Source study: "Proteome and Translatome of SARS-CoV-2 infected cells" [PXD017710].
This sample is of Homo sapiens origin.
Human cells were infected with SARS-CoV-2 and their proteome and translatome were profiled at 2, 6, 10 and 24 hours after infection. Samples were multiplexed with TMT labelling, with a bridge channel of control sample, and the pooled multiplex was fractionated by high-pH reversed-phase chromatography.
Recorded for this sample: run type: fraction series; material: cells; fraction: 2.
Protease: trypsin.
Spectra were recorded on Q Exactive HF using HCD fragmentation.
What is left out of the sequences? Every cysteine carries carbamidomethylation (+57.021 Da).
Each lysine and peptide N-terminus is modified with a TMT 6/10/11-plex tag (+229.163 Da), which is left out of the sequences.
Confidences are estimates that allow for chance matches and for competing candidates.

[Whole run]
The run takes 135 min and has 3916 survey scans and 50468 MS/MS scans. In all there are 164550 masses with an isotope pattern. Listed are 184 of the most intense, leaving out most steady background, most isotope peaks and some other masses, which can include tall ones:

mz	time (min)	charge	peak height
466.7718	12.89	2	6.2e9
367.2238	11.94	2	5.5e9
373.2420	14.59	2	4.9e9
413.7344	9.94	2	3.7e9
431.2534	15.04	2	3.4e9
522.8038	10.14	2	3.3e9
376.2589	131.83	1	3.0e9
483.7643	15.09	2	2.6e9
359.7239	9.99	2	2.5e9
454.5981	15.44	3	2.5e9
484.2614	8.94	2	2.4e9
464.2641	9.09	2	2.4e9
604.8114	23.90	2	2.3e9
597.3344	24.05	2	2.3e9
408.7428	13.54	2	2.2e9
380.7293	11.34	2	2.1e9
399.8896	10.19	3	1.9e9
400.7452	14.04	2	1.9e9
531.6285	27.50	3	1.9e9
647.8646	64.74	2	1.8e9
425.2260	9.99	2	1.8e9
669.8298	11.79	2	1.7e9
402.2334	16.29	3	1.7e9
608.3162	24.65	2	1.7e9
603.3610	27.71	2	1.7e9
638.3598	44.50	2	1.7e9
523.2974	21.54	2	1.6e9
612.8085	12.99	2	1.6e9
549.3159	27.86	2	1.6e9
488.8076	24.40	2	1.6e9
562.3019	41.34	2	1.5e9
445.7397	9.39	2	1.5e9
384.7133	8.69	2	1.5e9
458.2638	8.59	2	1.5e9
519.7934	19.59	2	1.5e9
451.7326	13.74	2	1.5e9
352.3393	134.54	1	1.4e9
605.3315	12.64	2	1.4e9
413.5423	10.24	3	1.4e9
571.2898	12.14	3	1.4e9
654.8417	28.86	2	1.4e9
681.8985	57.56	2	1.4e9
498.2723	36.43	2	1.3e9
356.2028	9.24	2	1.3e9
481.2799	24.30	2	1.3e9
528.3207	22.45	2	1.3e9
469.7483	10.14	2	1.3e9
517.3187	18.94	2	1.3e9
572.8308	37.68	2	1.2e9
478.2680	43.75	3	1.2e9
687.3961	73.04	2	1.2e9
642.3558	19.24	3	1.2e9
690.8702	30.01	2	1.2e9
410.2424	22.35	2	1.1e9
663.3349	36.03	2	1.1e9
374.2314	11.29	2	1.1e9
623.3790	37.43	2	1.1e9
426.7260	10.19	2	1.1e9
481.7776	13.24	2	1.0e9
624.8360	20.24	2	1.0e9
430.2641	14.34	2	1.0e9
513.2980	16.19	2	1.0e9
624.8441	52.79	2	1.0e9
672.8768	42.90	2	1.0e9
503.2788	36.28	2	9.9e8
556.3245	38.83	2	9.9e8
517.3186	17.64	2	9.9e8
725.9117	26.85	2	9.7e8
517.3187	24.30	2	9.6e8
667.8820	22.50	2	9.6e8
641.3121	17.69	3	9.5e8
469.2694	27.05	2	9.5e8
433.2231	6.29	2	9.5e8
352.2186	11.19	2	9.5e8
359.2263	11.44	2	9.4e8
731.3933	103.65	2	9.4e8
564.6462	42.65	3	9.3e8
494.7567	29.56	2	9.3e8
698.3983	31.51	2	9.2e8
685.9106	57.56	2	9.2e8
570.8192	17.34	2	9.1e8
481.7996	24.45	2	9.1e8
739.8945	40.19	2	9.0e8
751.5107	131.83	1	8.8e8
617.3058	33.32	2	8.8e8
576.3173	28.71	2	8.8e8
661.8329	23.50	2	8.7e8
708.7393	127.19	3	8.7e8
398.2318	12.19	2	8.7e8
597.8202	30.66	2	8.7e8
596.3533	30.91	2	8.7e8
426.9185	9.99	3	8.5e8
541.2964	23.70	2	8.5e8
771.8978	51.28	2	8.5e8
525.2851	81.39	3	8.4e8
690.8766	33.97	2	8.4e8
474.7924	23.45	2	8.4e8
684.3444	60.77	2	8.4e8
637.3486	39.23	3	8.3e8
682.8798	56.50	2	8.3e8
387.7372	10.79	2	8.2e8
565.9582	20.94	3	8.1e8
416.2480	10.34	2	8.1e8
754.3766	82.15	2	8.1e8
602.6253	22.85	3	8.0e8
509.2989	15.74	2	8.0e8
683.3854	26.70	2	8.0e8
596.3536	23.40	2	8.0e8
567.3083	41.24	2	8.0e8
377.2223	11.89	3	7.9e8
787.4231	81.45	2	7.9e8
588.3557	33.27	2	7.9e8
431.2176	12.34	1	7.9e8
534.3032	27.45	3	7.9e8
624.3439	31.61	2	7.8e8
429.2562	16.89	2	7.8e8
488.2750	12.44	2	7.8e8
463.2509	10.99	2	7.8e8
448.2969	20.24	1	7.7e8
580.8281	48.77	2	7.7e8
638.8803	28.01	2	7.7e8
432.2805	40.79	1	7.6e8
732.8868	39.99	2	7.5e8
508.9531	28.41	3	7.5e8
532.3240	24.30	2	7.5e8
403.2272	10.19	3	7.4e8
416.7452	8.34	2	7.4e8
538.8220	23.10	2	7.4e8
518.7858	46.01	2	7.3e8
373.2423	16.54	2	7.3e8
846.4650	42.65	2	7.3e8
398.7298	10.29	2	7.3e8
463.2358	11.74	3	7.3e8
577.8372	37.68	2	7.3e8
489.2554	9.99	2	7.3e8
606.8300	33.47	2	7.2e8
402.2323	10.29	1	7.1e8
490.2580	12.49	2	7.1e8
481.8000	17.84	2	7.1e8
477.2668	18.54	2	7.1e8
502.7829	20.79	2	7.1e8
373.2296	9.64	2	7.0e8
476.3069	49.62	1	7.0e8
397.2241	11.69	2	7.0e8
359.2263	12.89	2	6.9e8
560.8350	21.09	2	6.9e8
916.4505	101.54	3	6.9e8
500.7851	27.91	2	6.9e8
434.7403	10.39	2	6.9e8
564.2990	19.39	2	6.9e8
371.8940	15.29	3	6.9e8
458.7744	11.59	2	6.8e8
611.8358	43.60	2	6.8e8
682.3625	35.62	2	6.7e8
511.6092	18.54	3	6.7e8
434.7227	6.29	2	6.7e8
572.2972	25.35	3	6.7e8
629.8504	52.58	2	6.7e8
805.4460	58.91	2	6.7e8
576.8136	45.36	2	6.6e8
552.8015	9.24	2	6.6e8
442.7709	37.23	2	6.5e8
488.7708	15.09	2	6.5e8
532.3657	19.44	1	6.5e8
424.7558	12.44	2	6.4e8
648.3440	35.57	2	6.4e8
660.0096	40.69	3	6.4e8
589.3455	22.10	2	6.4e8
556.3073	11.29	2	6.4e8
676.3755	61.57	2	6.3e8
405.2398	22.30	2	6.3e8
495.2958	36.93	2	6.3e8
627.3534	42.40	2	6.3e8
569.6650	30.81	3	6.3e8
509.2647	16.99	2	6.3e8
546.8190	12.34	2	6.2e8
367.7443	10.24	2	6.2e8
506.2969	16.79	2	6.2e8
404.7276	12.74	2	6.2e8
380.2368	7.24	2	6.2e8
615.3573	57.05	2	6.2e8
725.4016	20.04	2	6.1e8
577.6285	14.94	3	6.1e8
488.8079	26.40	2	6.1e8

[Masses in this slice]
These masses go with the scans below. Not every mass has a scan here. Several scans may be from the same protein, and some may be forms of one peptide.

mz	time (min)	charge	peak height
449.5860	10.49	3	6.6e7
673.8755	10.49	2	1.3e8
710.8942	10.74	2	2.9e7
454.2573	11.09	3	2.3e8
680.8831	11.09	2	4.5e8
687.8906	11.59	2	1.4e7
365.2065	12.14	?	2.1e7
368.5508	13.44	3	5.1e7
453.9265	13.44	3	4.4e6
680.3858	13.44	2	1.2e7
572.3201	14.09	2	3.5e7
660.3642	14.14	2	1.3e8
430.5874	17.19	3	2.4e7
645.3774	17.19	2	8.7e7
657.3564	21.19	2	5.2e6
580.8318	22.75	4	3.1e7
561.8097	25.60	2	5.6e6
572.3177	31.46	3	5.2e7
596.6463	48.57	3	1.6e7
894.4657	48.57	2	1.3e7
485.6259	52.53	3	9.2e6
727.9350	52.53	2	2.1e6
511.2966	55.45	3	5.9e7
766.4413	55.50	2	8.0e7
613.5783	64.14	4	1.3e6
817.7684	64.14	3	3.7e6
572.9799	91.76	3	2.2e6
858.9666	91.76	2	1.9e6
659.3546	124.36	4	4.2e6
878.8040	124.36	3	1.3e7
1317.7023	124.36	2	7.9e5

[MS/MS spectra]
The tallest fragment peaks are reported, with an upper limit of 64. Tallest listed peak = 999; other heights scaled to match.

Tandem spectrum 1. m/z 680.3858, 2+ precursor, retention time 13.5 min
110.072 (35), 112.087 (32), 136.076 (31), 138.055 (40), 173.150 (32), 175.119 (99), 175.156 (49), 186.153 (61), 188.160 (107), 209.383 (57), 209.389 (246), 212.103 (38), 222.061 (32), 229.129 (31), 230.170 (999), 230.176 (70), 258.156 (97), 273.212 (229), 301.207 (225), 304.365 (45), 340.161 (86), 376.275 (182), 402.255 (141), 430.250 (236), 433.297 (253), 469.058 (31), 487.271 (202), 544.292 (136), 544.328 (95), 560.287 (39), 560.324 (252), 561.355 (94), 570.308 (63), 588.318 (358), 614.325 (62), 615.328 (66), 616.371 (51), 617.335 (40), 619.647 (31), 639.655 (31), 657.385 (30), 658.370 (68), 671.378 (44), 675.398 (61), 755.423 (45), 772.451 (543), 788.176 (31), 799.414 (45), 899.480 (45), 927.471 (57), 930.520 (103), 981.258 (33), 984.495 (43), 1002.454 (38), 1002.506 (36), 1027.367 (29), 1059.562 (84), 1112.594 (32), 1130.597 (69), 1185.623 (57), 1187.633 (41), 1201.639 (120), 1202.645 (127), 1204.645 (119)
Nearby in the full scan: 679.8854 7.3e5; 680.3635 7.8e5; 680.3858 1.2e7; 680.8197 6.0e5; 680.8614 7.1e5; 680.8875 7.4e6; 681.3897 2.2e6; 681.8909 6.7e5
Peak assignments:
m/z 212.10: internal-PN
m/z 230.17: tag ion
m/z 273.21: a1
m/z 301.21: b1
m/z 340.16: internal-PNQ
m/z 376.28: y1
m/z 402.26: a2
m/z 430.25: b2
m/z 433.30: y2
m/z 487.27: b3
m/z 544.33: y3-17
m/z 560.32: a4
m/z 561.36: y3
m/z 570.31: b4-18
m/z 588.32: b4
m/z 657.39: y4-18
m/z 658.37: y4-17
m/z 671.38: p-18^2
m/z 675.40: y4
m/z 755.42: y5-17
m/z 772.45: y5
m/z 799.41: b6
m/z 899.48: a7
m/z 927.47: b7
m/z 930.52: y7
m/z 984.50: b8
m/z 1059.56: y8
Best match: AEGTPNQGK
How sure: 99%

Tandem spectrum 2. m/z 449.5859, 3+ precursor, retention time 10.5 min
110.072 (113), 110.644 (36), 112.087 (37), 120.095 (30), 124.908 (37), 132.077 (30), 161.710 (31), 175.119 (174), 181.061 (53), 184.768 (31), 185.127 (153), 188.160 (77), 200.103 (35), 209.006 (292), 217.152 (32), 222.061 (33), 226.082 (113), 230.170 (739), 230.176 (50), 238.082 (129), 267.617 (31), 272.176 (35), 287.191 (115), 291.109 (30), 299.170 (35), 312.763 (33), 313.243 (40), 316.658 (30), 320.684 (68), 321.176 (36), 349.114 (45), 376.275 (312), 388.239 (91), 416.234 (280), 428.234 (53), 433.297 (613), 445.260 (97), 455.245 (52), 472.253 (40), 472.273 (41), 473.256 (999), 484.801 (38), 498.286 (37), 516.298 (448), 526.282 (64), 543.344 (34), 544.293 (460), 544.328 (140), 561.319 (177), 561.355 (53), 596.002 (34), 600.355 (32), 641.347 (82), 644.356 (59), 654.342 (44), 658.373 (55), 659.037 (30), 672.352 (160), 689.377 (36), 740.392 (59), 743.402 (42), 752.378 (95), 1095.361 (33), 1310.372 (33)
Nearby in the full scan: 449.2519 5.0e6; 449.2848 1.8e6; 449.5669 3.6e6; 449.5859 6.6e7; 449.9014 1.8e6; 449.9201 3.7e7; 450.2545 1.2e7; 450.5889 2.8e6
Peak assignments:
m/z 200.10: internal-AQ
m/z 217.15: y2^2
m/z 230.17: tag ion
m/z 287.19: b1
m/z 376.28: y1
m/z 388.24: a2
m/z 416.23: b2
m/z 433.30: y2
m/z 445.26: a3
m/z 455.25: b3-18
m/z 473.26: b3
m/z 516.30: a4
m/z 526.28: b4-18
m/z 543.34: y3-18
m/z 544.29: b4
m/z 544.33: y3-17
m/z 561.36: y3
m/z 644.36: a5
m/z 654.34: b5-18
m/z 658.37: y4-17
m/z 672.35: b5
Best match: GEGAQNQGK
How sure: 99%

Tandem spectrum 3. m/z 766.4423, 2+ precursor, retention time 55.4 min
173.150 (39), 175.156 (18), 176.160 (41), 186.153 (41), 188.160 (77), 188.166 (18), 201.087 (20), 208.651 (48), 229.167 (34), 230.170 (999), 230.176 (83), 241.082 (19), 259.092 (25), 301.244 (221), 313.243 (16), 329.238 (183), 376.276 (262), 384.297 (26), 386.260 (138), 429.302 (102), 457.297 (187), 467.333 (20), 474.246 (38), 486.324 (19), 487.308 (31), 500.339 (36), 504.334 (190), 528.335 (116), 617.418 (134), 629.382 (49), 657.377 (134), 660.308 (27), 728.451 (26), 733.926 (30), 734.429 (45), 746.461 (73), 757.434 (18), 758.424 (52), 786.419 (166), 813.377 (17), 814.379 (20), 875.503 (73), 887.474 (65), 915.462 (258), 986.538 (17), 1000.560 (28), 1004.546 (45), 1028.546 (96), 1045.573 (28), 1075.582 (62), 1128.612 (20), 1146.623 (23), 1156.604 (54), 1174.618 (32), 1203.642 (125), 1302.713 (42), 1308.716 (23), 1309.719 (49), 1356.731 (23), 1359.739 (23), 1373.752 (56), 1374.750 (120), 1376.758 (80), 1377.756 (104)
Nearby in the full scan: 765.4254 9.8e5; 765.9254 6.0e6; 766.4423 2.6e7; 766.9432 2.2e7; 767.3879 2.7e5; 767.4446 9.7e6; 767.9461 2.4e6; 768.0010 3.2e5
Peak assignments:
m/z 201.09: internal-AE
m/z 230.17: tag ion
m/z 241.08: internal-EE-18
m/z 259.09: internal-EE
m/z 301.24: a1
m/z 329.24: b1
m/z 376.28: y1
m/z 386.26: b2
m/z 429.30: a3
m/z 457.30: b3
m/z 486.32: y2-18
m/z 487.31: y2-17
m/z 500.34: a4
m/z 504.33: y2
m/z 528.34: b4
m/z 617.42: y3
m/z 629.38: a5
m/z 657.38: b5
m/z 728.45: y4-18
m/z 746.46: y4
m/z 757.43: p-18^2
m/z 758.42: a6
m/z 786.42: b6
m/z 875.50: y5
m/z 915.46: b7
m/z 986.54: y6-18
m/z 1004.55: y6
m/z 1028.55: b8
m/z 1075.58: y7
m/z 1128.61: y8-18
m/z 1146.62: y8
m/z 1156.60: b9
m/z 1203.64: y9
Best match: VGAAEEELQK
How sure: 99%

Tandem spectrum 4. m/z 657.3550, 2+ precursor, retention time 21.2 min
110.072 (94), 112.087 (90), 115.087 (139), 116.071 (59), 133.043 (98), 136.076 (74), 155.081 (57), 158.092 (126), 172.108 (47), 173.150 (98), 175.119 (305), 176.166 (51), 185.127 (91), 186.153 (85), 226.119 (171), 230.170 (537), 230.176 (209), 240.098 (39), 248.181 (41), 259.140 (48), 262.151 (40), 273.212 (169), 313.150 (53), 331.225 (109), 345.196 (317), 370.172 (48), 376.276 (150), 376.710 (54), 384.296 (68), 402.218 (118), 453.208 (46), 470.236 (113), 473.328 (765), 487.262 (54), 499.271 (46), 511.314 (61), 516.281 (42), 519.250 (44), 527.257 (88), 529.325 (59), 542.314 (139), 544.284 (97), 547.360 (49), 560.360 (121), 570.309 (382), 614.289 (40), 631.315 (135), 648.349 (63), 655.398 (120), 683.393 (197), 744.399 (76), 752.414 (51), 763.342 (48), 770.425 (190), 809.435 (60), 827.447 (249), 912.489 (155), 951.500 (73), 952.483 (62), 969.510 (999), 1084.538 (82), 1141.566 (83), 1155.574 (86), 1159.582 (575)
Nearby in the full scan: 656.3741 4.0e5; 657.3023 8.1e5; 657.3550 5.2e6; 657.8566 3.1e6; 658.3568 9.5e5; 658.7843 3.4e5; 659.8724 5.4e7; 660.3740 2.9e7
Peak assignments:
m/z 112.09: immonium R-17
m/z 155.08: internal-GP
m/z 158.09: y1-17
m/z 175.12: y1
m/z 185.13: internal-AL
m/z 226.12: internal-PQ
m/z 230.17: tag ion
m/z 262.15: y2
m/z 313.15: internal-PQS
m/z 345.20: b1
m/z 370.17: internal-SGPQ
m/z 402.22: b2
m/z 470.24: y4-17
m/z 487.26: y4
m/z 499.27: b3
m/z 527.26: y5-17
m/z 542.31: a4
m/z 544.28: y5
m/z 570.31: b4
m/z 614.29: y6-17
m/z 631.32: y6
m/z 648.35: p-18^2
m/z 655.40: a5
m/z 683.39: b5
m/z 744.40: y7
m/z 752.41: b6-18
m/z 770.43: b6
m/z 809.44: b7-18
m/z 827.45: b7
m/z 912.49: y9
m/z 951.50: y10-18
m/z 952.48: y10-17
m/z 969.51: y10
Best match: DGPALSGPQSR
How sure: 99%

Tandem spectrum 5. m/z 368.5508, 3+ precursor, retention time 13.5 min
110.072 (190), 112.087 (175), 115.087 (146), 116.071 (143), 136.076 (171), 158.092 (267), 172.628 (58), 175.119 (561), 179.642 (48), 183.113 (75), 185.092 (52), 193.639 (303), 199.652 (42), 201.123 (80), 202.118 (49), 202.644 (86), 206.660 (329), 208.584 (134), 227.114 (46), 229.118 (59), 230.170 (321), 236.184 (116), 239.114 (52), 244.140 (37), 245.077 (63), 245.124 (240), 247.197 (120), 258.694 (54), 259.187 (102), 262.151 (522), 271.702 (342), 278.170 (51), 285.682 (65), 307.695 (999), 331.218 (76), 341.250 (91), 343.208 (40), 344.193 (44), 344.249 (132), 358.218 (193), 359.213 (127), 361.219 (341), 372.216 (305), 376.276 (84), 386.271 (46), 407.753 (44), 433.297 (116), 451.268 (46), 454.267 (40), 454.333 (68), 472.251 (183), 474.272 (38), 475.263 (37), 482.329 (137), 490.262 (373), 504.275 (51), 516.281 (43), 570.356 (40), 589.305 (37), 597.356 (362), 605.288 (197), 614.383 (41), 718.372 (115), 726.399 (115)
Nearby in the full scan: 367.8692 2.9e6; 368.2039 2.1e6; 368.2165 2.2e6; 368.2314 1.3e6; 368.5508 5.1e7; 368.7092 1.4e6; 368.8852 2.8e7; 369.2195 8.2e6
Peak assignments:
m/z 112.09: immonium R-17
m/z 158.09: y1-17
m/z 175.12: y1
m/z 193.64: b1^2
m/z 201.12: internal-LD-28
m/z 229.12: internal-LD
m/z 230.17: tag ion
m/z 244.14: y2-18
m/z 245.08: internal-DE
m/z 245.12: y2-17
m/z 262.15: y2
m/z 307.70: b3^2
m/z 343.21: y3-18
m/z 344.19: y3-17
m/z 361.22: y3
m/z 372.22: b4^2
m/z 386.27: b1
m/z 472.25: y4-18
m/z 482.33: b2-17
m/z 490.26: y4
m/z 597.36: b3-17
m/z 605.29: y5
m/z 614.38: b3
m/z 718.37: y6
m/z 726.40: b4-17
Best match: RLDEVSR
How sure: 99%

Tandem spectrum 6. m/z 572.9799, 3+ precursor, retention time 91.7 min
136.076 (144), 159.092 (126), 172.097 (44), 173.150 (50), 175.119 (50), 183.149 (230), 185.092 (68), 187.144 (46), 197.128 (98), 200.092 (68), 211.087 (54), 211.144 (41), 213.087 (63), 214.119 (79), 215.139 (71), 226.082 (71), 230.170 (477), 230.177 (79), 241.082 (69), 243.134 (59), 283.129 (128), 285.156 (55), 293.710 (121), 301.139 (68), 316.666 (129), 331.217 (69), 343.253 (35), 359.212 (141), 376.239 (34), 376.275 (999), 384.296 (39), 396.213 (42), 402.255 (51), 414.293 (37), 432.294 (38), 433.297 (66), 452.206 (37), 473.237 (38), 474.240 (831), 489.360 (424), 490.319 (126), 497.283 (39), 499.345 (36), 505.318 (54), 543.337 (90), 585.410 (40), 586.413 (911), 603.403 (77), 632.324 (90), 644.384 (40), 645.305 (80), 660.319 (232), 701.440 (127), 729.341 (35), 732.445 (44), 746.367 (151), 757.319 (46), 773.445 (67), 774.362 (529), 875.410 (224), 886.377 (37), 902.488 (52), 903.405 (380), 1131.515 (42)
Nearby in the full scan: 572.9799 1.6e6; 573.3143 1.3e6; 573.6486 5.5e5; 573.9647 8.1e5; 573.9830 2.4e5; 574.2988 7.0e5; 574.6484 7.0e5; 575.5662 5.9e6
Peak assignments:
m/z 159.09: immonium W
m/z 183.15: internal-PI-28
m/z 185.09: internal-DP-28
m/z 211.14: internal-PI
m/z 213.09: internal-DP
m/z 215.14: internal-EI-28
m/z 230.17: tag ion
m/z 243.13: internal-EI
m/z 293.71: y3^2
m/z 331.22: a1
m/z 359.21: b1
m/z 376.28: y1
m/z 474.24: b2
m/z 489.36: y2
m/z 586.41: y3
m/z 632.32: a3
m/z 660.32: b3
m/z 701.44: y4
m/z 746.37: a4
m/z 774.36: b4
m/z 875.41: a5
m/z 886.38: b5-17
m/z 903.41: b5
m/z 1131.52: b7
Best match: EDWNEIDPIK
How sure: 99%

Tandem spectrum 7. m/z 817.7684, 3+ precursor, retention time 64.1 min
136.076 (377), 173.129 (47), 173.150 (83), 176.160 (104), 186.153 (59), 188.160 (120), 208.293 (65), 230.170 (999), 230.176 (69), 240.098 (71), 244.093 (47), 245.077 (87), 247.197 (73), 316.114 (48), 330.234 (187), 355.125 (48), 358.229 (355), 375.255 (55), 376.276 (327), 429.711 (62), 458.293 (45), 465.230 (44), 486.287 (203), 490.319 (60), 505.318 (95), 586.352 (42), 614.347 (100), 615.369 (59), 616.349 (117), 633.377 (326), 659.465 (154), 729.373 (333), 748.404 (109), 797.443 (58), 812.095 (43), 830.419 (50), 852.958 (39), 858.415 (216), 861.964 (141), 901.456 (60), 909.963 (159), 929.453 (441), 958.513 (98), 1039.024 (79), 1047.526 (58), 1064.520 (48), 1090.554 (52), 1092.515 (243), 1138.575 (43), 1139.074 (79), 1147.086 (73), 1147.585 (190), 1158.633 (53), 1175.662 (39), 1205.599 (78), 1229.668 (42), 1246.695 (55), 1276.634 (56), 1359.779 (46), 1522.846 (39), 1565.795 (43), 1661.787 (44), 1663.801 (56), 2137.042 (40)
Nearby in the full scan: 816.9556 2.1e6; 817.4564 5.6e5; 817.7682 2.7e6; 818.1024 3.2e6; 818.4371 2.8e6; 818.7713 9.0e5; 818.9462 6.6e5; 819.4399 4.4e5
Peak assignments:
m/z 136.08: immonium Y
m/z 230.17: tag ion
m/z 244.09: internal-QD
m/z 245.08: internal-DE
m/z 316.11: internal-DEA
m/z 330.23: a1
m/z 358.23: b1
m/z 376.28: y1
m/z 458.29: a2
m/z 486.29: b2
m/z 505.32: y2
m/z 586.35: a3
m/z 614.35: b3
m/z 615.37: y3-18
m/z 616.35: y3-17
m/z 633.38: y3
m/z 729.37: b4
m/z 748.40: y4
m/z 797.44: y12^2
m/z 812.10: p-17^3
m/z 830.42: a5
m/z 852.96: y13-18^2
m/z 858.42: b5
m/z 861.96: y13^2
m/z 901.46: b14-17^2
m/z 909.96: b14^2
m/z 929.45: b6
m/z 958.51: y6-17
m/z 1039.02: y16-17^2
m/z 1064.52: a7
m/z 1092.52: b7
m/z 1158.63: y8-17
m/z 1175.66: y8
m/z 1205.60: b8
m/z 1229.67: y9-17
m/z 1246.70: y9
m/z 1276.63: b9
m/z 1359.78: y10
m/z 1522.85: y11
Best match: QQQDEAYLASLRADQEK
How sure: 99%

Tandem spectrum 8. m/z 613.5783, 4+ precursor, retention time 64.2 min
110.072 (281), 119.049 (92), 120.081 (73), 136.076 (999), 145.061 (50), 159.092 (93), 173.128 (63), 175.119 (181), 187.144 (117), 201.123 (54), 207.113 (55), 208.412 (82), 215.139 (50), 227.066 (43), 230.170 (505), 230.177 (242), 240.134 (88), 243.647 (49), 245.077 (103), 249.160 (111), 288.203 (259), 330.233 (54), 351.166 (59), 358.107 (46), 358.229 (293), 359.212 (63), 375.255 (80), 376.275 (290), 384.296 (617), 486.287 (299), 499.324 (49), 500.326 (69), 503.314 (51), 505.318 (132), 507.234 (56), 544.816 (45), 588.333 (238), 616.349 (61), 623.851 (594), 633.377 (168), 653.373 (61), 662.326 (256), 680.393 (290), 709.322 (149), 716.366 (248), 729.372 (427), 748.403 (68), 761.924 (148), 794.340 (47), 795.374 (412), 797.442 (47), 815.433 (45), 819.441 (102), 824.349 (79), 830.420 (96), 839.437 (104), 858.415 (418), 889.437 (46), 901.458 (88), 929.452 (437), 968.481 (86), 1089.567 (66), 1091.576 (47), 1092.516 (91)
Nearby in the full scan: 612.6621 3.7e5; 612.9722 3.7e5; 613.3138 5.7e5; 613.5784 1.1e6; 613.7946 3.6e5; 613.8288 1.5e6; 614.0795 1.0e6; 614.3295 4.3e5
Same neutral mass as scan 7, in a different charge state and at about the same time. Recurring here: scan 7's b5, b6, b7, y1, y2, y3, y4 and y12^2.
Peak assignments:
m/z 136.08: immonium Y
m/z 173.13: internal-SL-28
m/z 201.12: internal-SL
m/z 227.07: internal-DE-18
m/z 230.17: tag ion
m/z 245.08: internal-DE
m/z 330.23: a1
m/z 358.23: b1
m/z 376.28: y1
m/z 486.29: b2
m/z 505.32: y2
m/z 544.82: y7^2
m/z 588.33: y8^2
m/z 616.35: y3-17
m/z 623.85: y9^2
m/z 633.38: y3
m/z 680.39: y10^2
m/z 729.37: b4
m/z 748.40: y4
m/z 761.92: y11^2
m/z 797.44: y12^2
m/z 819.44: y5
m/z 830.42: a5
m/z 858.42: b5
m/z 901.46: b14-17^2
m/z 929.45: b6
m/z 1092.52: b7
Best match: QQQDEAYLASLRADQEK
How sure: 99%

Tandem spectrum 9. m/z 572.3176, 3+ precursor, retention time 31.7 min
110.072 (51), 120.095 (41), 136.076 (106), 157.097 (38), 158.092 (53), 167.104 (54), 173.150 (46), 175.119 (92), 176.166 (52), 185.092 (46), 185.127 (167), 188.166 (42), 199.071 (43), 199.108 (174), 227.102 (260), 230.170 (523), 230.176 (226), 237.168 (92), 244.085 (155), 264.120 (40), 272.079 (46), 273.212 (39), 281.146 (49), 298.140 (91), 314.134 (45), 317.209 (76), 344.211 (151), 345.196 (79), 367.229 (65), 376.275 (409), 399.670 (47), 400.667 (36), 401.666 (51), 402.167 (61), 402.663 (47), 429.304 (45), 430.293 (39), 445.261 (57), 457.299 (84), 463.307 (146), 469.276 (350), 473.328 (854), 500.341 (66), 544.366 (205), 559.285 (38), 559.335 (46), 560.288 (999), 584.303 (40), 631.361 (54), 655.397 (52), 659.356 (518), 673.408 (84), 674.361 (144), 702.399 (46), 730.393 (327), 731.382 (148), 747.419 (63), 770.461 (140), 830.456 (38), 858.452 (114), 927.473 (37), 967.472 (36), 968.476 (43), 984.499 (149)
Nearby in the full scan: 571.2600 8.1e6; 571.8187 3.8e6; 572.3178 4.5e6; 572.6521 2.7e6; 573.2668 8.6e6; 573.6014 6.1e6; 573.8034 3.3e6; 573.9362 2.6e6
Peak assignments:
m/z 157.10: internal-SP-28
m/z 185.09: internal-SP
m/z 199.11: internal-PE-28
m/z 227.10: internal-PE
m/z 230.17: tag ion
m/z 237.17: y2^2
m/z 298.14: internal-PEA
m/z 314.13: internal-SPE
m/z 344.21: b1
m/z 376.28: y1
m/z 445.26: b2
m/z 473.33: y2
m/z 544.37: y3
m/z 560.29: b3
m/z 631.36: a4
m/z 655.40: y4-18
m/z 659.36: b4
m/z 673.41: y4
m/z 702.40: a5
m/z 730.39: b5
m/z 770.46: y5
m/z 830.46: a6
m/z 858.45: b6
m/z 927.47: b7-18
Best match: NTDVAQSPEAPK
How sure: 99%

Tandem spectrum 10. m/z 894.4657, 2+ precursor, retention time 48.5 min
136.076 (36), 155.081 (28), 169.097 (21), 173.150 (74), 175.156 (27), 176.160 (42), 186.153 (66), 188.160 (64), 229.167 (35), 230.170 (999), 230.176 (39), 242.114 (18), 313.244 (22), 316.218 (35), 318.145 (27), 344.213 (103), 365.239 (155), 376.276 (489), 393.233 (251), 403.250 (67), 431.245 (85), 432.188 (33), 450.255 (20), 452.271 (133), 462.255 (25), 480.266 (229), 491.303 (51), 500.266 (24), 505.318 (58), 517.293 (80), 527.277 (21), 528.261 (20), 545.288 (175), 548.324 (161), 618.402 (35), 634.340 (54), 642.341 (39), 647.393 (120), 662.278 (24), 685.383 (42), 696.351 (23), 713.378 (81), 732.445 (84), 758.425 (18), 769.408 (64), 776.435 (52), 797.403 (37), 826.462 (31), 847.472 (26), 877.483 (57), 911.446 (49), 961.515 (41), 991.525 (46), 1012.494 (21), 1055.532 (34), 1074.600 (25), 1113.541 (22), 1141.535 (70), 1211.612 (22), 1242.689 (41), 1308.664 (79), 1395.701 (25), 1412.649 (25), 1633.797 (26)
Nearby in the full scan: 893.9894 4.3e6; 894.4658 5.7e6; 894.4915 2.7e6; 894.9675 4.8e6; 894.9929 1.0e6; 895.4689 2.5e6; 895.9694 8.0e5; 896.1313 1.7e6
Peak assignments:
m/z 136.08: immonium Y
m/z 155.08: internal-PG
m/z 230.17: tag ion
m/z 242.11: internal-SPG
m/z 318.15: internal-PGY
m/z 365.24: a1
m/z 376.28: y1
m/z 393.23: b1
m/z 432.19: internal-PGYN
m/z 452.27: a2
m/z 462.26: b2-18
m/z 480.27: b2
m/z 491.30: y2
m/z 548.32: y3
m/z 634.34: b4
m/z 647.39: y4
m/z 662.28: internal-PGYNTE
m/z 758.43: y5-18
m/z 769.41: a5
m/z 776.44: y5
m/z 797.40: b5
m/z 877.48: y6
m/z 911.45: b6
m/z 991.53: y7
m/z 1012.49: b7
m/z 1113.54: a8
m/z 1141.54: b8
m/z 1211.61: y9
m/z 1308.66: y10
m/z 1395.70: y11
m/z 1412.65: b11
Best match: YSPGYNTEVGDK
How sure: 99%

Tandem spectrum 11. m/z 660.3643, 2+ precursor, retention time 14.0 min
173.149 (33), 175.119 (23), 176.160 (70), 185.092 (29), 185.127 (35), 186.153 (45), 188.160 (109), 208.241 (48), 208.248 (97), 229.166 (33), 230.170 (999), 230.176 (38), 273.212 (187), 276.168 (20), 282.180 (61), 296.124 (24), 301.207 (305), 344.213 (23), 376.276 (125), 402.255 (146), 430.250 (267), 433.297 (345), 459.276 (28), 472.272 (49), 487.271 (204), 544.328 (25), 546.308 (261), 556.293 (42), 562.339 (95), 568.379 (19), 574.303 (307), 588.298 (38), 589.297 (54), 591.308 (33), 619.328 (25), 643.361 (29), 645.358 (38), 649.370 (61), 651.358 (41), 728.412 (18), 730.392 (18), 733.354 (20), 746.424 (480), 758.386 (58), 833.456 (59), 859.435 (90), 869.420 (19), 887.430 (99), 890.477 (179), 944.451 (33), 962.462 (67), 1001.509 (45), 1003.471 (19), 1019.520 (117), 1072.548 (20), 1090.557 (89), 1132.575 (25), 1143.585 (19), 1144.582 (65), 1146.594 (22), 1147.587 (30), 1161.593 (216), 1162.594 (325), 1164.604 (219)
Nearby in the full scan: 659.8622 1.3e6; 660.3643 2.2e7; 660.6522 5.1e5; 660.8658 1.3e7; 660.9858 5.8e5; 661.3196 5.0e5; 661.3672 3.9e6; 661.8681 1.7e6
Peak assignments:
m/z 185.09: internal-SP
m/z 230.17: tag ion
m/z 273.21: a1
m/z 301.21: b1
m/z 376.28: y1
m/z 402.26: a2
m/z 430.25: b2
m/z 433.30: y2
m/z 459.28: a3
m/z 487.27: b3
m/z 544.33: y3-18
m/z 546.31: a4
m/z 556.29: b4-18
m/z 562.34: y3
m/z 574.30: b4
m/z 649.37: y4
m/z 651.36: p-18^2
m/z 728.41: y5-18
m/z 730.39: a6
m/z 746.42: y5
m/z 758.39: b6
m/z 833.46: y6
m/z 859.44: a7
m/z 869.42: b7-18
m/z 887.43: b7
m/z 890.48: y7
m/z 944.45: b8
m/z 1001.51: y8-18
m/z 1019.52: y8
Best match: AEGSPSEGK
How sure: 99%

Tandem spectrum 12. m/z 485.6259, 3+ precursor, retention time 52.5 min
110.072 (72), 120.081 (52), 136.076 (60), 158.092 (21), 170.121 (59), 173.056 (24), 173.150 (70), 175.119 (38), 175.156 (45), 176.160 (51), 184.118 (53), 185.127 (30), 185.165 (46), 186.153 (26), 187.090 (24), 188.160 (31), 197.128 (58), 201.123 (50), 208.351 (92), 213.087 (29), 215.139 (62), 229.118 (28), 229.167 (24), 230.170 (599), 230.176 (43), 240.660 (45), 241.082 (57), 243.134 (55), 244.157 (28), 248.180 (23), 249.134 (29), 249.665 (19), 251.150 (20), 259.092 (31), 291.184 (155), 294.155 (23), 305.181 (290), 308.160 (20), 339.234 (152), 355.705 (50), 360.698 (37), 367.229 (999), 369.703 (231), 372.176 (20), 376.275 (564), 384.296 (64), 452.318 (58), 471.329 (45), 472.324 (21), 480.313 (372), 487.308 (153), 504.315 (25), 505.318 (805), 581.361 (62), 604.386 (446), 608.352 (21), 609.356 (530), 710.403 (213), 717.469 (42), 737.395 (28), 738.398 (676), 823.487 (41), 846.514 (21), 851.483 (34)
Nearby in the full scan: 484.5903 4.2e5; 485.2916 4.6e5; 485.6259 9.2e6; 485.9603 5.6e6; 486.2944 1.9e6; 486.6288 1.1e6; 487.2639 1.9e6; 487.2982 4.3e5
Peak assignments:
m/z 110.07: immonium H
m/z 184.12: b1^2
m/z 201.12: internal-VE-28
m/z 215.14: internal-LE-28
m/z 229.12: internal-VE
m/z 230.17: tag ion
m/z 240.66: b2^2
m/z 241.08: internal-EE-18
m/z 243.13: internal-LE
m/z 244.16: y2-18^2
m/z 259.09: internal-EE
m/z 305.18: b3^2
m/z 339.23: a1
m/z 360.70: b4-18^2
m/z 367.23: b1
m/z 369.70: b4^2
m/z 372.18: internal-LEE
m/z 376.28: y1
m/z 452.32: a2
m/z 480.31: b2
m/z 487.31: y2-18
m/z 505.32: y2
m/z 581.36: a3
m/z 604.39: y3
m/z 609.36: b3
m/z 710.40: a4
m/z 717.47: y4
m/z 738.40: b4
m/z 823.49: a5
m/z 846.51: y5
m/z 851.48: b5
Best match: HLEEIVEK
How sure: 99%

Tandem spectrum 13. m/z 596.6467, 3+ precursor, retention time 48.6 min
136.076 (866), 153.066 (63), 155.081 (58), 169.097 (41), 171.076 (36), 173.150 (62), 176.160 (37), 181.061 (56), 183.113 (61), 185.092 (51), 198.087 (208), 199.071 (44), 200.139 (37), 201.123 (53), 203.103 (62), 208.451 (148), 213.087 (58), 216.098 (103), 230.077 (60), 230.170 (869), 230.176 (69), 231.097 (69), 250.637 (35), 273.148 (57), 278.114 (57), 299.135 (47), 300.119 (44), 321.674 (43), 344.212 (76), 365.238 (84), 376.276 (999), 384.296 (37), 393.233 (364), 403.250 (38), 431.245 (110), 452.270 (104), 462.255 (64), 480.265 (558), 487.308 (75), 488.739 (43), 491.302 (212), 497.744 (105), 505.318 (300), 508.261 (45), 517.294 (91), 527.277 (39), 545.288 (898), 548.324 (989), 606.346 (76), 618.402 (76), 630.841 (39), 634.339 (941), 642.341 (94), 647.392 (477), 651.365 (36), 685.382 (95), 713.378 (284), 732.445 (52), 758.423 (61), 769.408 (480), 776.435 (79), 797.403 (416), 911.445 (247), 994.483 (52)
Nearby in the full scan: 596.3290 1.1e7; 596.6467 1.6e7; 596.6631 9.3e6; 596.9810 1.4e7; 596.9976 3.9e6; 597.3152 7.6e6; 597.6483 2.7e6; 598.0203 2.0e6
Same neutral mass as scan 10, in a different charge state and at about the same time. The peaks in common include scan 10's b4, b5, b6, y1, y2, y3, y4 and y5.
Peak assignments:
m/z 136.08: immonium Y
m/z 155.08: internal-PG
m/z 185.09: internal-SP
m/z 198.09: internal-NT-18
m/z 203.10: internal-TE-28
m/z 213.09: internal-TE-18
m/z 216.10: internal-NT
m/z 230.17: tag ion
m/z 231.10: internal-TE
m/z 278.11: internal-YN
m/z 365.24: a1
m/z 376.28: y1
m/z 393.23: b1
m/z 452.27: a2
m/z 462.26: b2-18
m/z 480.27: b2
m/z 491.30: y2
m/z 548.32: y3
m/z 606.35: a4
m/z 634.34: b4
m/z 647.39: y4
m/z 758.42: y5-18
m/z 769.41: a5
m/z 776.44: y5
m/z 797.40: b5
m/z 911.45: b6
m/z 994.48: b7-18
Best match: YSPGYNTEVGDK
How sure: 99%

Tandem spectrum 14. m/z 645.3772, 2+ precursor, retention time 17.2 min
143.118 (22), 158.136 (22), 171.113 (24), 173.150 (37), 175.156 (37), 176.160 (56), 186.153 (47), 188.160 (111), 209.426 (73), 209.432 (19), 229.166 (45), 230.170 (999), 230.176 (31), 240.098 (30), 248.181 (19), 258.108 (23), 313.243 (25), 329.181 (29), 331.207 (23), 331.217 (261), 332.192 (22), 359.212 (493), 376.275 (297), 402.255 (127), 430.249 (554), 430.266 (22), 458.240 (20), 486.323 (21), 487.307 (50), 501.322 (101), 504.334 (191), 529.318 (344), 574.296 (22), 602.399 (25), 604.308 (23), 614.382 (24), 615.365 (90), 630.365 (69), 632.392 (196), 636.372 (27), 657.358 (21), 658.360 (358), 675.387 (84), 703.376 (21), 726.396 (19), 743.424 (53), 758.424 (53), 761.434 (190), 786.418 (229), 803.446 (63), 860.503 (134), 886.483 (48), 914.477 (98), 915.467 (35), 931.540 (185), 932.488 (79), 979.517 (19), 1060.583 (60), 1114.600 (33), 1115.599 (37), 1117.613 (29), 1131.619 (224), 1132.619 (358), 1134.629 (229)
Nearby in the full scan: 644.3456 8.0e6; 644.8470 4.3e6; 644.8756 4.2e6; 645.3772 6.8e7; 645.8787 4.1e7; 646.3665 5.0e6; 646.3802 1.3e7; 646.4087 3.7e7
Peak assignments:
m/z 143.12: internal-AV-28
m/z 171.11: internal-AV
m/z 230.17: tag ion
m/z 240.10: internal-EQ-18
m/z 258.11: internal-EQ
m/z 331.22: a1
m/z 359.21: b1
m/z 376.28: y1
m/z 402.26: a2
m/z 430.25: b2
m/z 486.32: y2-18
m/z 487.31: y2-17
m/z 501.32: a3
m/z 504.33: y2
m/z 529.32: b3
m/z 614.38: y3-18
m/z 615.37: y3-17
m/z 630.37: a4
m/z 632.39: y3
m/z 636.37: p-18^2
m/z 658.36: b4
m/z 743.42: y4-18
m/z 758.42: a5
m/z 761.43: y4
m/z 786.42: b5
m/z 860.50: y5
m/z 886.48: a6
m/z 914.48: b6
m/z 931.54: y6
Best match: EAVEQQK
How sure: 99%

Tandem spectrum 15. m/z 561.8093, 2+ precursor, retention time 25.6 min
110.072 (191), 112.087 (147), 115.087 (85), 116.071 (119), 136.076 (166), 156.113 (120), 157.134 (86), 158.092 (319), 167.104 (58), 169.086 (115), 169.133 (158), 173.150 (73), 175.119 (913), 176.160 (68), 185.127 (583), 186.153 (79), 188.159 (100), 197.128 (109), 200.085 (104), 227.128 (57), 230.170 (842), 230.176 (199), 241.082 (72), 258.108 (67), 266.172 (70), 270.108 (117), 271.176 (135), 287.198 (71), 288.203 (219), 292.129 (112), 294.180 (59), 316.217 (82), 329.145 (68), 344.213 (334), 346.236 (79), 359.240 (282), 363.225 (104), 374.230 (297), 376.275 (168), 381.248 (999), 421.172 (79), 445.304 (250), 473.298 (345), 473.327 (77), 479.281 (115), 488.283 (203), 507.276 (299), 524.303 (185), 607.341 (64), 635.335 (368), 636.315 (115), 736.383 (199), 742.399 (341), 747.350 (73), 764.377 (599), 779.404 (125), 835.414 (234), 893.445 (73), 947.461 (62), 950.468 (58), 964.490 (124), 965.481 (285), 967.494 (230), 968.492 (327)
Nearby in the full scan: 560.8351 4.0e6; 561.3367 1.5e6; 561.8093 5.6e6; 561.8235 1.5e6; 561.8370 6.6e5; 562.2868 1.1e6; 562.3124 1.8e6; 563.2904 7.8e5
Peak assignments:
m/z 112.09: immonium R-17
m/z 136.08: immonium Y
m/z 158.09: y1-17
m/z 175.12: y1
m/z 230.17: tag ion
m/z 271.18: y2-17
m/z 288.20: y2
m/z 316.22: a1
m/z 329.15: internal-QEA
m/z 344.21: b1
m/z 359.24: y3
m/z 421.17: internal-YQE
m/z 479.28: a2
m/z 488.28: y4
m/z 507.28: b2
m/z 607.34: a3
m/z 635.34: b3
m/z 736.38: a4
m/z 747.35: b4-17
m/z 764.38: b4
m/z 779.40: y6
m/z 835.41: b5
Best match: NYQEALR
How sure: 99%

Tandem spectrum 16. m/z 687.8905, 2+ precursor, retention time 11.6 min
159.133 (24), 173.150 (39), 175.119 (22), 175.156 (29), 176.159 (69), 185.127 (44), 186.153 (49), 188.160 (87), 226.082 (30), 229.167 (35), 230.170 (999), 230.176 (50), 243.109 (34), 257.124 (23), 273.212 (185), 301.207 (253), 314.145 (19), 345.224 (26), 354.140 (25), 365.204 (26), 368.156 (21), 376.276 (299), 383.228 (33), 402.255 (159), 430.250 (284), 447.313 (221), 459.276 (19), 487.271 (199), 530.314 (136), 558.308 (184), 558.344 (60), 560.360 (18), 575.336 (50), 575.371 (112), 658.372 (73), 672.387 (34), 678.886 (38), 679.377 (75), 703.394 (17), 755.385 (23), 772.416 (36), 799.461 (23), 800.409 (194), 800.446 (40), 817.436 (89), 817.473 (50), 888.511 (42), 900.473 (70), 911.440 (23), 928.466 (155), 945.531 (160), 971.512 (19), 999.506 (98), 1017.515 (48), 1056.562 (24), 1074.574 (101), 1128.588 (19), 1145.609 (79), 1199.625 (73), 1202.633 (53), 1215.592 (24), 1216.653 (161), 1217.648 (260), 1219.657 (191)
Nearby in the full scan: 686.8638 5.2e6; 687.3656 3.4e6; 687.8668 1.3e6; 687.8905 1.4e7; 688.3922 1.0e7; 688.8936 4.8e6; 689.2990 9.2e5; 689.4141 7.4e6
Peak assignments:
m/z 230.17: tag ion
m/z 243.11: internal-QN
m/z 257.12: internal-GAQ
m/z 273.21: a1
m/z 301.21: b1
m/z 314.15: internal-AQN
m/z 376.28: y1
m/z 402.26: a2
m/z 430.25: b2
m/z 447.31: y2
m/z 459.28: a3
m/z 487.27: b3
m/z 530.31: a4
m/z 558.31: b4
m/z 558.34: y3-17
m/z 575.37: y3
m/z 672.39: y4-17
m/z 678.89: p-18^2
m/z 679.38: p-17^2
m/z 772.42: a6
m/z 800.41: b6
m/z 800.45: y5-17
m/z 817.47: y5
m/z 888.51: y6
m/z 900.47: a7
m/z 911.44: b7-17
m/z 928.47: b7
m/z 945.53: y7
m/z 971.51: a8
m/z 999.51: b8
m/z 1056.56: y8-18
m/z 1074.57: y8
Best match: AEGAQNQAK
How sure: 99%

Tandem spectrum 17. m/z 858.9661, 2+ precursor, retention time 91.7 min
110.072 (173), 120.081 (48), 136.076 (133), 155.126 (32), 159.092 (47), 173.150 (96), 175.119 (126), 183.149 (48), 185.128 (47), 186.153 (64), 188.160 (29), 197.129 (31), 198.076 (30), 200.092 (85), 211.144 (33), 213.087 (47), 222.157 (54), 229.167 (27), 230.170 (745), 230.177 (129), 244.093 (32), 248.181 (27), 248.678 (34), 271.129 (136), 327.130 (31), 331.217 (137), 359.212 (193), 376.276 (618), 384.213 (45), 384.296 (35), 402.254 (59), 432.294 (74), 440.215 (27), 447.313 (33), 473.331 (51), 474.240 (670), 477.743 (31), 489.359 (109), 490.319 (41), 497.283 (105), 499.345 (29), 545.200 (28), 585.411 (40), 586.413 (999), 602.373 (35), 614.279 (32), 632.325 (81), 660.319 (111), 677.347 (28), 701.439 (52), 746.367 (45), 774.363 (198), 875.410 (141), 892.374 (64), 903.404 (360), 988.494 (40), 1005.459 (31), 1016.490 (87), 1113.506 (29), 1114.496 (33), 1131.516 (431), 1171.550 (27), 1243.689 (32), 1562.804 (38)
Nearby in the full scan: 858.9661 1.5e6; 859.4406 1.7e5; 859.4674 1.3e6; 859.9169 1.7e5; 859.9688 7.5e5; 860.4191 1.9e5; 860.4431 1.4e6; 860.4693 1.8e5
Same neutral mass as scan 6, in a different charge state and at about the same time. Shared peaks include scan 6's b3, b4, b5, b7, y1, y2, y3 and y4.
Peak assignments:
m/z 159.09: immonium W
m/z 183.15: internal-PI-28
m/z 211.14: internal-PI
m/z 213.09: internal-DP
m/z 230.17: tag ion
m/z 244.09: internal-NE
m/z 331.22: a1
m/z 359.21: b1
m/z 376.28: y1
m/z 474.24: b2
m/z 489.36: y2
m/z 545.20: internal-DWNE
m/z 586.41: y3
m/z 632.33: a3
m/z 660.32: b3
m/z 701.44: y4
m/z 746.37: a4
m/z 774.36: b4
m/z 875.41: a5
m/z 903.40: b5
m/z 988.49: a6
m/z 1016.49: b6
m/z 1113.51: b7-18
m/z 1114.50: b7-17
m/z 1131.52: b7
m/z 1243.69: y8
Best match: EDWNEIDPIK
How sure: 99%

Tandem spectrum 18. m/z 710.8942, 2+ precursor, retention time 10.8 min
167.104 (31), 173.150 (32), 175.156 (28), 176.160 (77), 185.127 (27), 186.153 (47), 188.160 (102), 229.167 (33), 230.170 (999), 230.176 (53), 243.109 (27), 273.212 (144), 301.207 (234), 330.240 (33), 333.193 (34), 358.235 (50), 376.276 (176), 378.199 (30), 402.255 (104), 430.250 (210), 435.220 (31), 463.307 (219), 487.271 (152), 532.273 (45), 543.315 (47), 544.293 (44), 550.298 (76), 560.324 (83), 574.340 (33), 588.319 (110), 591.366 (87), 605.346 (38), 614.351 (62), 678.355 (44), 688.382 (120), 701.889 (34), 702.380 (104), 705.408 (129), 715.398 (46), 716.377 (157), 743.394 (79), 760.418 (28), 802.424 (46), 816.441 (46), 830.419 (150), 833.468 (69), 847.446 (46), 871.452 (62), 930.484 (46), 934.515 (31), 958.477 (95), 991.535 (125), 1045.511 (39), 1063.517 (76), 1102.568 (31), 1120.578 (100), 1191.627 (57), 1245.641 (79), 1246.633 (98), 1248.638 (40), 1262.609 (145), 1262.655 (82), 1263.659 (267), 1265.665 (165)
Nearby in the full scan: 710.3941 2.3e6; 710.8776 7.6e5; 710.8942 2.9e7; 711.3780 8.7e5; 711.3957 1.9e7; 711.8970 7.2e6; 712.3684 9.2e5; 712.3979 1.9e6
Peak assignments:
m/z 230.17: tag ion
m/z 243.11: internal-QN
m/z 273.21: a1
m/z 301.21: b1
m/z 376.28: y1
m/z 402.26: a2
m/z 430.25: b2
m/z 463.31: y2
m/z 487.27: b3
m/z 560.32: a4
m/z 574.34: y3-17
m/z 588.32: b4
m/z 591.37: y3
m/z 688.38: y4-17
m/z 701.89: p-18^2
m/z 702.38: p-17^2
m/z 705.41: y4
m/z 716.38: b5
m/z 802.42: a6
m/z 816.44: y5-17
m/z 830.42: b6
m/z 833.47: y5
m/z 930.48: a7
m/z 934.52: y6
m/z 958.48: b7
m/z 991.54: y7
m/z 1045.51: b8
m/z 1102.57: y8-18
m/z 1120.58: y8
Best match: AEGTQNQSK
How sure: 99%

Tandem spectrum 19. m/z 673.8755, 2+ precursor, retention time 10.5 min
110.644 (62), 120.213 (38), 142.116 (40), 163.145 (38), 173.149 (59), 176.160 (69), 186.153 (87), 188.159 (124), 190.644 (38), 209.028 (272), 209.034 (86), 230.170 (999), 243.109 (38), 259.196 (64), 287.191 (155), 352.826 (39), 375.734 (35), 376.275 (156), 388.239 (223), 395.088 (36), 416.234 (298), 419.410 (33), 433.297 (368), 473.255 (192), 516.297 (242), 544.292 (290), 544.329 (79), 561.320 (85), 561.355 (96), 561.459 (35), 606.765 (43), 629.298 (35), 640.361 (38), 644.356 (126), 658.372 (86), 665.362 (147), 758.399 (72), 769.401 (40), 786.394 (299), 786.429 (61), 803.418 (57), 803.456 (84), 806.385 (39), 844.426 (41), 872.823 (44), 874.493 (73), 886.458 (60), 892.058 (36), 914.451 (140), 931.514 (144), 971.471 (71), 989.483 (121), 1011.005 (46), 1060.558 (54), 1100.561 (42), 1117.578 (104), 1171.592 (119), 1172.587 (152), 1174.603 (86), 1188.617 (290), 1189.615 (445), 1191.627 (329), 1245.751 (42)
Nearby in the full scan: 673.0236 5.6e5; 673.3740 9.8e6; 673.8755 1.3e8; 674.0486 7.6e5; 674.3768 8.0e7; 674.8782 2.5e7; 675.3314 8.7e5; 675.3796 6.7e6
Same neutral mass as scan 2, at another charge and at about the same time. The peaks in common include scan 2's b1, b2, b3, b4, y1, y2 and y3.
Peak assignments:
m/z 230.17: tag ion
m/z 259.20: a1
m/z 287.19: b1
m/z 376.28: y1
m/z 388.24: a2
m/z 416.23: b2
m/z 433.30: y2
m/z 473.26: b3
m/z 516.30: a4
m/z 544.29: b4
m/z 544.33: y3-17
m/z 561.36: y3
m/z 658.37: y4-17
m/z 665.36: p-17^2
m/z 758.40: a6
m/z 786.39: b6
m/z 786.43: y5-17
m/z 803.46: y5
m/z 874.49: y6
m/z 886.46: a7
m/z 914.45: b7
m/z 931.51: y7
m/z 971.47: b8
m/z 1060.56: y8
Best match: GEGAQNQGK
How sure: 99%

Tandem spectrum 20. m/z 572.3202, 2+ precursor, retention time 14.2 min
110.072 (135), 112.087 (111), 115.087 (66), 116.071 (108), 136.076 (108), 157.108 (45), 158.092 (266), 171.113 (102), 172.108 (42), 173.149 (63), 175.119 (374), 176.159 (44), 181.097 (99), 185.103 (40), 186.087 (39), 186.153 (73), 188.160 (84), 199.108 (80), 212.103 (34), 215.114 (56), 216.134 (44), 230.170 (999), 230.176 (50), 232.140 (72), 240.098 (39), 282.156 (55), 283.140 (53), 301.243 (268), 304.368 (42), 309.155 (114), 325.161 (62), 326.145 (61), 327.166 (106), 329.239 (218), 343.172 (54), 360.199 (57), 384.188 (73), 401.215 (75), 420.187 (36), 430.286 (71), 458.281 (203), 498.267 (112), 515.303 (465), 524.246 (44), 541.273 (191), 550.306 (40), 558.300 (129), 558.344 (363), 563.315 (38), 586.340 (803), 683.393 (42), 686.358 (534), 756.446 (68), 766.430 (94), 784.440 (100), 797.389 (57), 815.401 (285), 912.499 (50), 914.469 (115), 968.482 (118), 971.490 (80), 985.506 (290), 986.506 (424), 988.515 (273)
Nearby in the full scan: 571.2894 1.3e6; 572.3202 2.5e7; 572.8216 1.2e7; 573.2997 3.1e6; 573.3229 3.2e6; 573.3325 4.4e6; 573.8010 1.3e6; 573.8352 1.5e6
Peak assignments:
m/z 112.09: immonium R-17
m/z 157.11: y1-18
m/z 158.09: y1-17
m/z 171.11: internal-PT-28
m/z 175.12: y1
m/z 181.10: internal-PT-18
m/z 186.09: internal-QG
m/z 199.11: internal-PT
m/z 215.11: y2-17
m/z 230.17: tag ion
m/z 232.14: y2
m/z 301.24: a1
m/z 309.16: internal-PTQ-18
m/z 327.17: internal-PTQ
m/z 329.24: b1
m/z 343.17: y3-17
m/z 360.20: y3
m/z 384.19: internal-PTQG
m/z 430.29: a2
m/z 458.28: b2
m/z 515.30: b3
m/z 541.27: y5-17
m/z 558.30: y5
m/z 558.34: a4
m/z 563.32: p-18^2
m/z 586.34: b4
m/z 683.39: b5
m/z 686.36: y7
m/z 756.45: a6
m/z 766.43: b6-18
m/z 784.44: b6
m/z 797.39: y8-18
m/z 815.40: y8
m/z 912.50: b7
Best match: VEGAPTQGR
How sure: 99%

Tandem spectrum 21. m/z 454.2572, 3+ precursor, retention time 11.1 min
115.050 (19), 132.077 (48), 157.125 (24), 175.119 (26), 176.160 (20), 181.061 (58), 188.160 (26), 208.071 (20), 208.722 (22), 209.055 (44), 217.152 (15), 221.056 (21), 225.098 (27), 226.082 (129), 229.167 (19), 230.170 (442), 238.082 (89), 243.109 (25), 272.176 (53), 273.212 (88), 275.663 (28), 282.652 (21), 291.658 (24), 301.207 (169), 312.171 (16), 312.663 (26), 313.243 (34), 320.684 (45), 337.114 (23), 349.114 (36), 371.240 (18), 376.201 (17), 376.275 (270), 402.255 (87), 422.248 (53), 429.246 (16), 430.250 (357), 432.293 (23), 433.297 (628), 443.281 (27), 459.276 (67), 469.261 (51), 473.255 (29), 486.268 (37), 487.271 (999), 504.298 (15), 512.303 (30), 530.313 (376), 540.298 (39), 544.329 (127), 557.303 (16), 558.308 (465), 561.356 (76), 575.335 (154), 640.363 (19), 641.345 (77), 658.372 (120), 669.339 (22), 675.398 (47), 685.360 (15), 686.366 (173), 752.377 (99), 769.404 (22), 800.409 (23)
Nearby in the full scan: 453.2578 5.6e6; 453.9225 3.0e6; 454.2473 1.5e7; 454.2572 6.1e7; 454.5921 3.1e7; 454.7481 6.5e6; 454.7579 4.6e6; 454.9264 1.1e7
Peak assignments:
m/z 217.15: y2^2
m/z 230.17: tag ion
m/z 243.11: internal-QN
m/z 273.21: a1
m/z 301.21: b1
m/z 376.28: y1
m/z 402.26: a2
m/z 430.25: b2
m/z 433.30: y2
m/z 459.28: a3
m/z 469.26: b3-18
m/z 487.27: b3
m/z 530.31: a4
m/z 540.30: b4-18
m/z 544.33: y3-17
m/z 558.31: b4
m/z 561.36: y3
m/z 658.37: y4-17
m/z 669.34: b5-17
m/z 675.40: y4
m/z 686.37: b5
m/z 800.41: b6
Best match: AEGAQNQGK
How sure: 99%

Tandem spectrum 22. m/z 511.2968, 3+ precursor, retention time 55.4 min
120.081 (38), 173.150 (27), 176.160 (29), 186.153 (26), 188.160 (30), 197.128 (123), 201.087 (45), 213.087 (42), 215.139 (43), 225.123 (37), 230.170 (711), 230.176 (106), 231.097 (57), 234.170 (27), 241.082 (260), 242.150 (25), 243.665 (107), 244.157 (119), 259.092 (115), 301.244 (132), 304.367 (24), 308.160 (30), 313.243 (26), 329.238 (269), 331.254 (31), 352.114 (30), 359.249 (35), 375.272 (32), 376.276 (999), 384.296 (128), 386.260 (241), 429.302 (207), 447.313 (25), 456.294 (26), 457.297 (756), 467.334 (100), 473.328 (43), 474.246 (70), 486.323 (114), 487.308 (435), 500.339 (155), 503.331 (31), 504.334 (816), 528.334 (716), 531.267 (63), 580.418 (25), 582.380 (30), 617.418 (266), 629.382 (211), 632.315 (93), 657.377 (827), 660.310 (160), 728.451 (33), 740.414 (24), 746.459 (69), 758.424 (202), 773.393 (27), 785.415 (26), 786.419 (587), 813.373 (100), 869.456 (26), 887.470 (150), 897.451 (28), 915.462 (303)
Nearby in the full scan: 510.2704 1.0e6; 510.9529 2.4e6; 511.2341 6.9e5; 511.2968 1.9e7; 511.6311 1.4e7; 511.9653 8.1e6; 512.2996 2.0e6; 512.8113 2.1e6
The same neutral mass as scan 3, in a different charge state and at about the same time. Recurring here: that scan's b4, b5, b6, b7, y1, y2, y3 and y4.
Peak assignments:
m/z 201.09: internal-AE
m/z 230.17: tag ion
m/z 231.10: internal-EE-28
m/z 241.08: internal-EE-18
m/z 242.15: internal-LQ
m/z 244.16: y2-17^2
m/z 259.09: internal-EE
m/z 301.24: a1
m/z 329.24: b1
m/z 359.25: y1-17
m/z 376.28: y1
m/z 386.26: b2
m/z 429.30: a3
m/z 457.30: b3
m/z 486.32: y2-18
m/z 487.31: y2-17
m/z 500.34: a4
m/z 504.33: y2
m/z 528.33: b4
m/z 617.42: y3
m/z 629.38: a5
m/z 657.38: b5
m/z 728.45: y4-18
m/z 746.46: y4
m/z 758.42: a6
m/z 786.42: b6
m/z 887.47: a7
m/z 897.45: b7-18
m/z 915.46: b7
Best match: VGAAEEELQK
How sure: 99%

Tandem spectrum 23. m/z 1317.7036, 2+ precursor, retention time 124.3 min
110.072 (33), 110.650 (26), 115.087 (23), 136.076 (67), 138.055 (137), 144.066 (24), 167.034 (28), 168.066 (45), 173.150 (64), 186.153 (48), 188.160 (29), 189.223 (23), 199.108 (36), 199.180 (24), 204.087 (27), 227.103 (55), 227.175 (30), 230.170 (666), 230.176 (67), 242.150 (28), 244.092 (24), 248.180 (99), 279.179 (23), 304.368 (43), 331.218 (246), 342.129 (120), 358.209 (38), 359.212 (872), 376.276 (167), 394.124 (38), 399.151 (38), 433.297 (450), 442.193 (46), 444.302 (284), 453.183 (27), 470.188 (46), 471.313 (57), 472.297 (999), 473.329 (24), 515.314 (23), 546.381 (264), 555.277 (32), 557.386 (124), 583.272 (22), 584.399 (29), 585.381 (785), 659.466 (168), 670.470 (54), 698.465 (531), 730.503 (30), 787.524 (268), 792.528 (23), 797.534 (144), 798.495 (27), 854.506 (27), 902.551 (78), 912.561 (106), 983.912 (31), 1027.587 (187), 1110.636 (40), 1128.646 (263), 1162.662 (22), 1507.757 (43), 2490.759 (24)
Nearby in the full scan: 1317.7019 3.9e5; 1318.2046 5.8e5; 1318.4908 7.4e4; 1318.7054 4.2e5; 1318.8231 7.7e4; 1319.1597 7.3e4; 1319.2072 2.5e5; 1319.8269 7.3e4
Peak assignments:
m/z 136.08: immonium Y
m/z 199.11: internal-PE-28
m/z 199.18: internal-II-28
m/z 227.10: internal-PE
m/z 227.18: internal-II
m/z 230.17: tag ion
m/z 242.15: internal-GAL
m/z 244.09: internal-DGA
m/z 331.22: a1
m/z 342.13: internal-DPE
m/z 359.21: b1
m/z 376.28: y1
m/z 394.12: internal-DDY
m/z 399.15: internal-PEDG
m/z 433.30: y2
m/z 444.30: a2
m/z 470.19: internal-PEDGA
m/z 472.30: b2
m/z 546.38: y3
m/z 557.39: a3
m/z 583.27: internal-PEDGAL
m/z 585.38: b3
m/z 659.47: y4
m/z 670.47: a4
m/z 698.47: b4
m/z 730.50: y5
m/z 787.52: y6
m/z 797.53: b5
m/z 902.55: y7
m/z 912.56: b6
m/z 1027.59: b7
m/z 1110.64: y9-18
m/z 1128.65: y9
Best match: EIILVDDYSNDPEDGALLGK
How sure: 99%

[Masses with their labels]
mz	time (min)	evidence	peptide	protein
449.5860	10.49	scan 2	GEGAQNQGK	RRBP1
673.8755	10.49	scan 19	GEGAQNQGK	RRBP1
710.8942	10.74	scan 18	AEGTQNQSK	RRBP1
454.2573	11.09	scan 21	AEGAQNQGK	RRBP1
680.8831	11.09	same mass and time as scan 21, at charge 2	AEGAQNQGK	RRBP1
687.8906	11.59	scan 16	AEGAQNQAK	RRBP1
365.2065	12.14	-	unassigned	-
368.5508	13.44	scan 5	RLDEVSR	RRBP1
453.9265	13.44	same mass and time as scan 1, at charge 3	AEGTPNQGK	RRBP1
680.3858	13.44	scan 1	AEGTPNQGK	RRBP1
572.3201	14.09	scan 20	VEGAPTQGR	RRBP1
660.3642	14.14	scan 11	AEGSPSEGK	RRBP1
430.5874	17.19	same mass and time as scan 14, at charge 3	EAVEQQK	RRBP1
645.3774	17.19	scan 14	EAVEQQK	RRBP1
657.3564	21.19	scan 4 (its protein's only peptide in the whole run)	DGPALSGPQSR	TYMP (rests on one peptide)
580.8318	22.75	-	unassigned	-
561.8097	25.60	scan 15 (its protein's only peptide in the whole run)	NYQEALR	VPS11 (rests on one peptide)
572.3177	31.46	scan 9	NTDVAQSPEAPK	RRBP1
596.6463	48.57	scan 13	YSPGYNTEVGDK	NDUFA10
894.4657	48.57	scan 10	YSPGYNTEVGDK	NDUFA10
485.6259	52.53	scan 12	HLEEIVEK	RRBP1
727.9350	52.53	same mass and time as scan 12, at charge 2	HLEEIVEK	RRBP1
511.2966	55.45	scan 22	VGAAEEELQK	RRBP1
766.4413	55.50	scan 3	VGAAEEELQK	RRBP1
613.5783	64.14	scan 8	QQQDEAYLASLRADQEK	FAF2
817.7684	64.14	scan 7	QQQDEAYLASLRADQEK	FAF2
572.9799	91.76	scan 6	EDWNEIDPIK	GALNT2
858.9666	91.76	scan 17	EDWNEIDPIK	GALNT2
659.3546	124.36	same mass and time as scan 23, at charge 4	EIILVDDYSNDPEDGALLGK	GALNT2
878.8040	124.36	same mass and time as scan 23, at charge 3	EIILVDDYSNDPEDGALLGK	GALNT2
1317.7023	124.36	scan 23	EIILVDDYSNDPEDGALLGK	GALNT2

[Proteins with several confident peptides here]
- Scans 1, 2, 3, 5, 9, 11, 12, 14, 16, 18, 19, 20, 21 and 22: 12 peptides of Ribosome-binding protein 1 (RRBP1, Q9P2E9). These scans cover residues 202-210, 222-230, 262-270, 282-290, 292-300, 322-330, 570-578, 609-620, 883-889, 1008-1014, 1160-1169 and 1176-1183 of its 1410 residues.
- Scans 6, 17 and 23: 2 peptides of Polypeptide N-acetylgalactosaminyltransferase 2 (GALNT2, Q10471). These scans cover residues 43-52 and 170-189 of its 571 residues.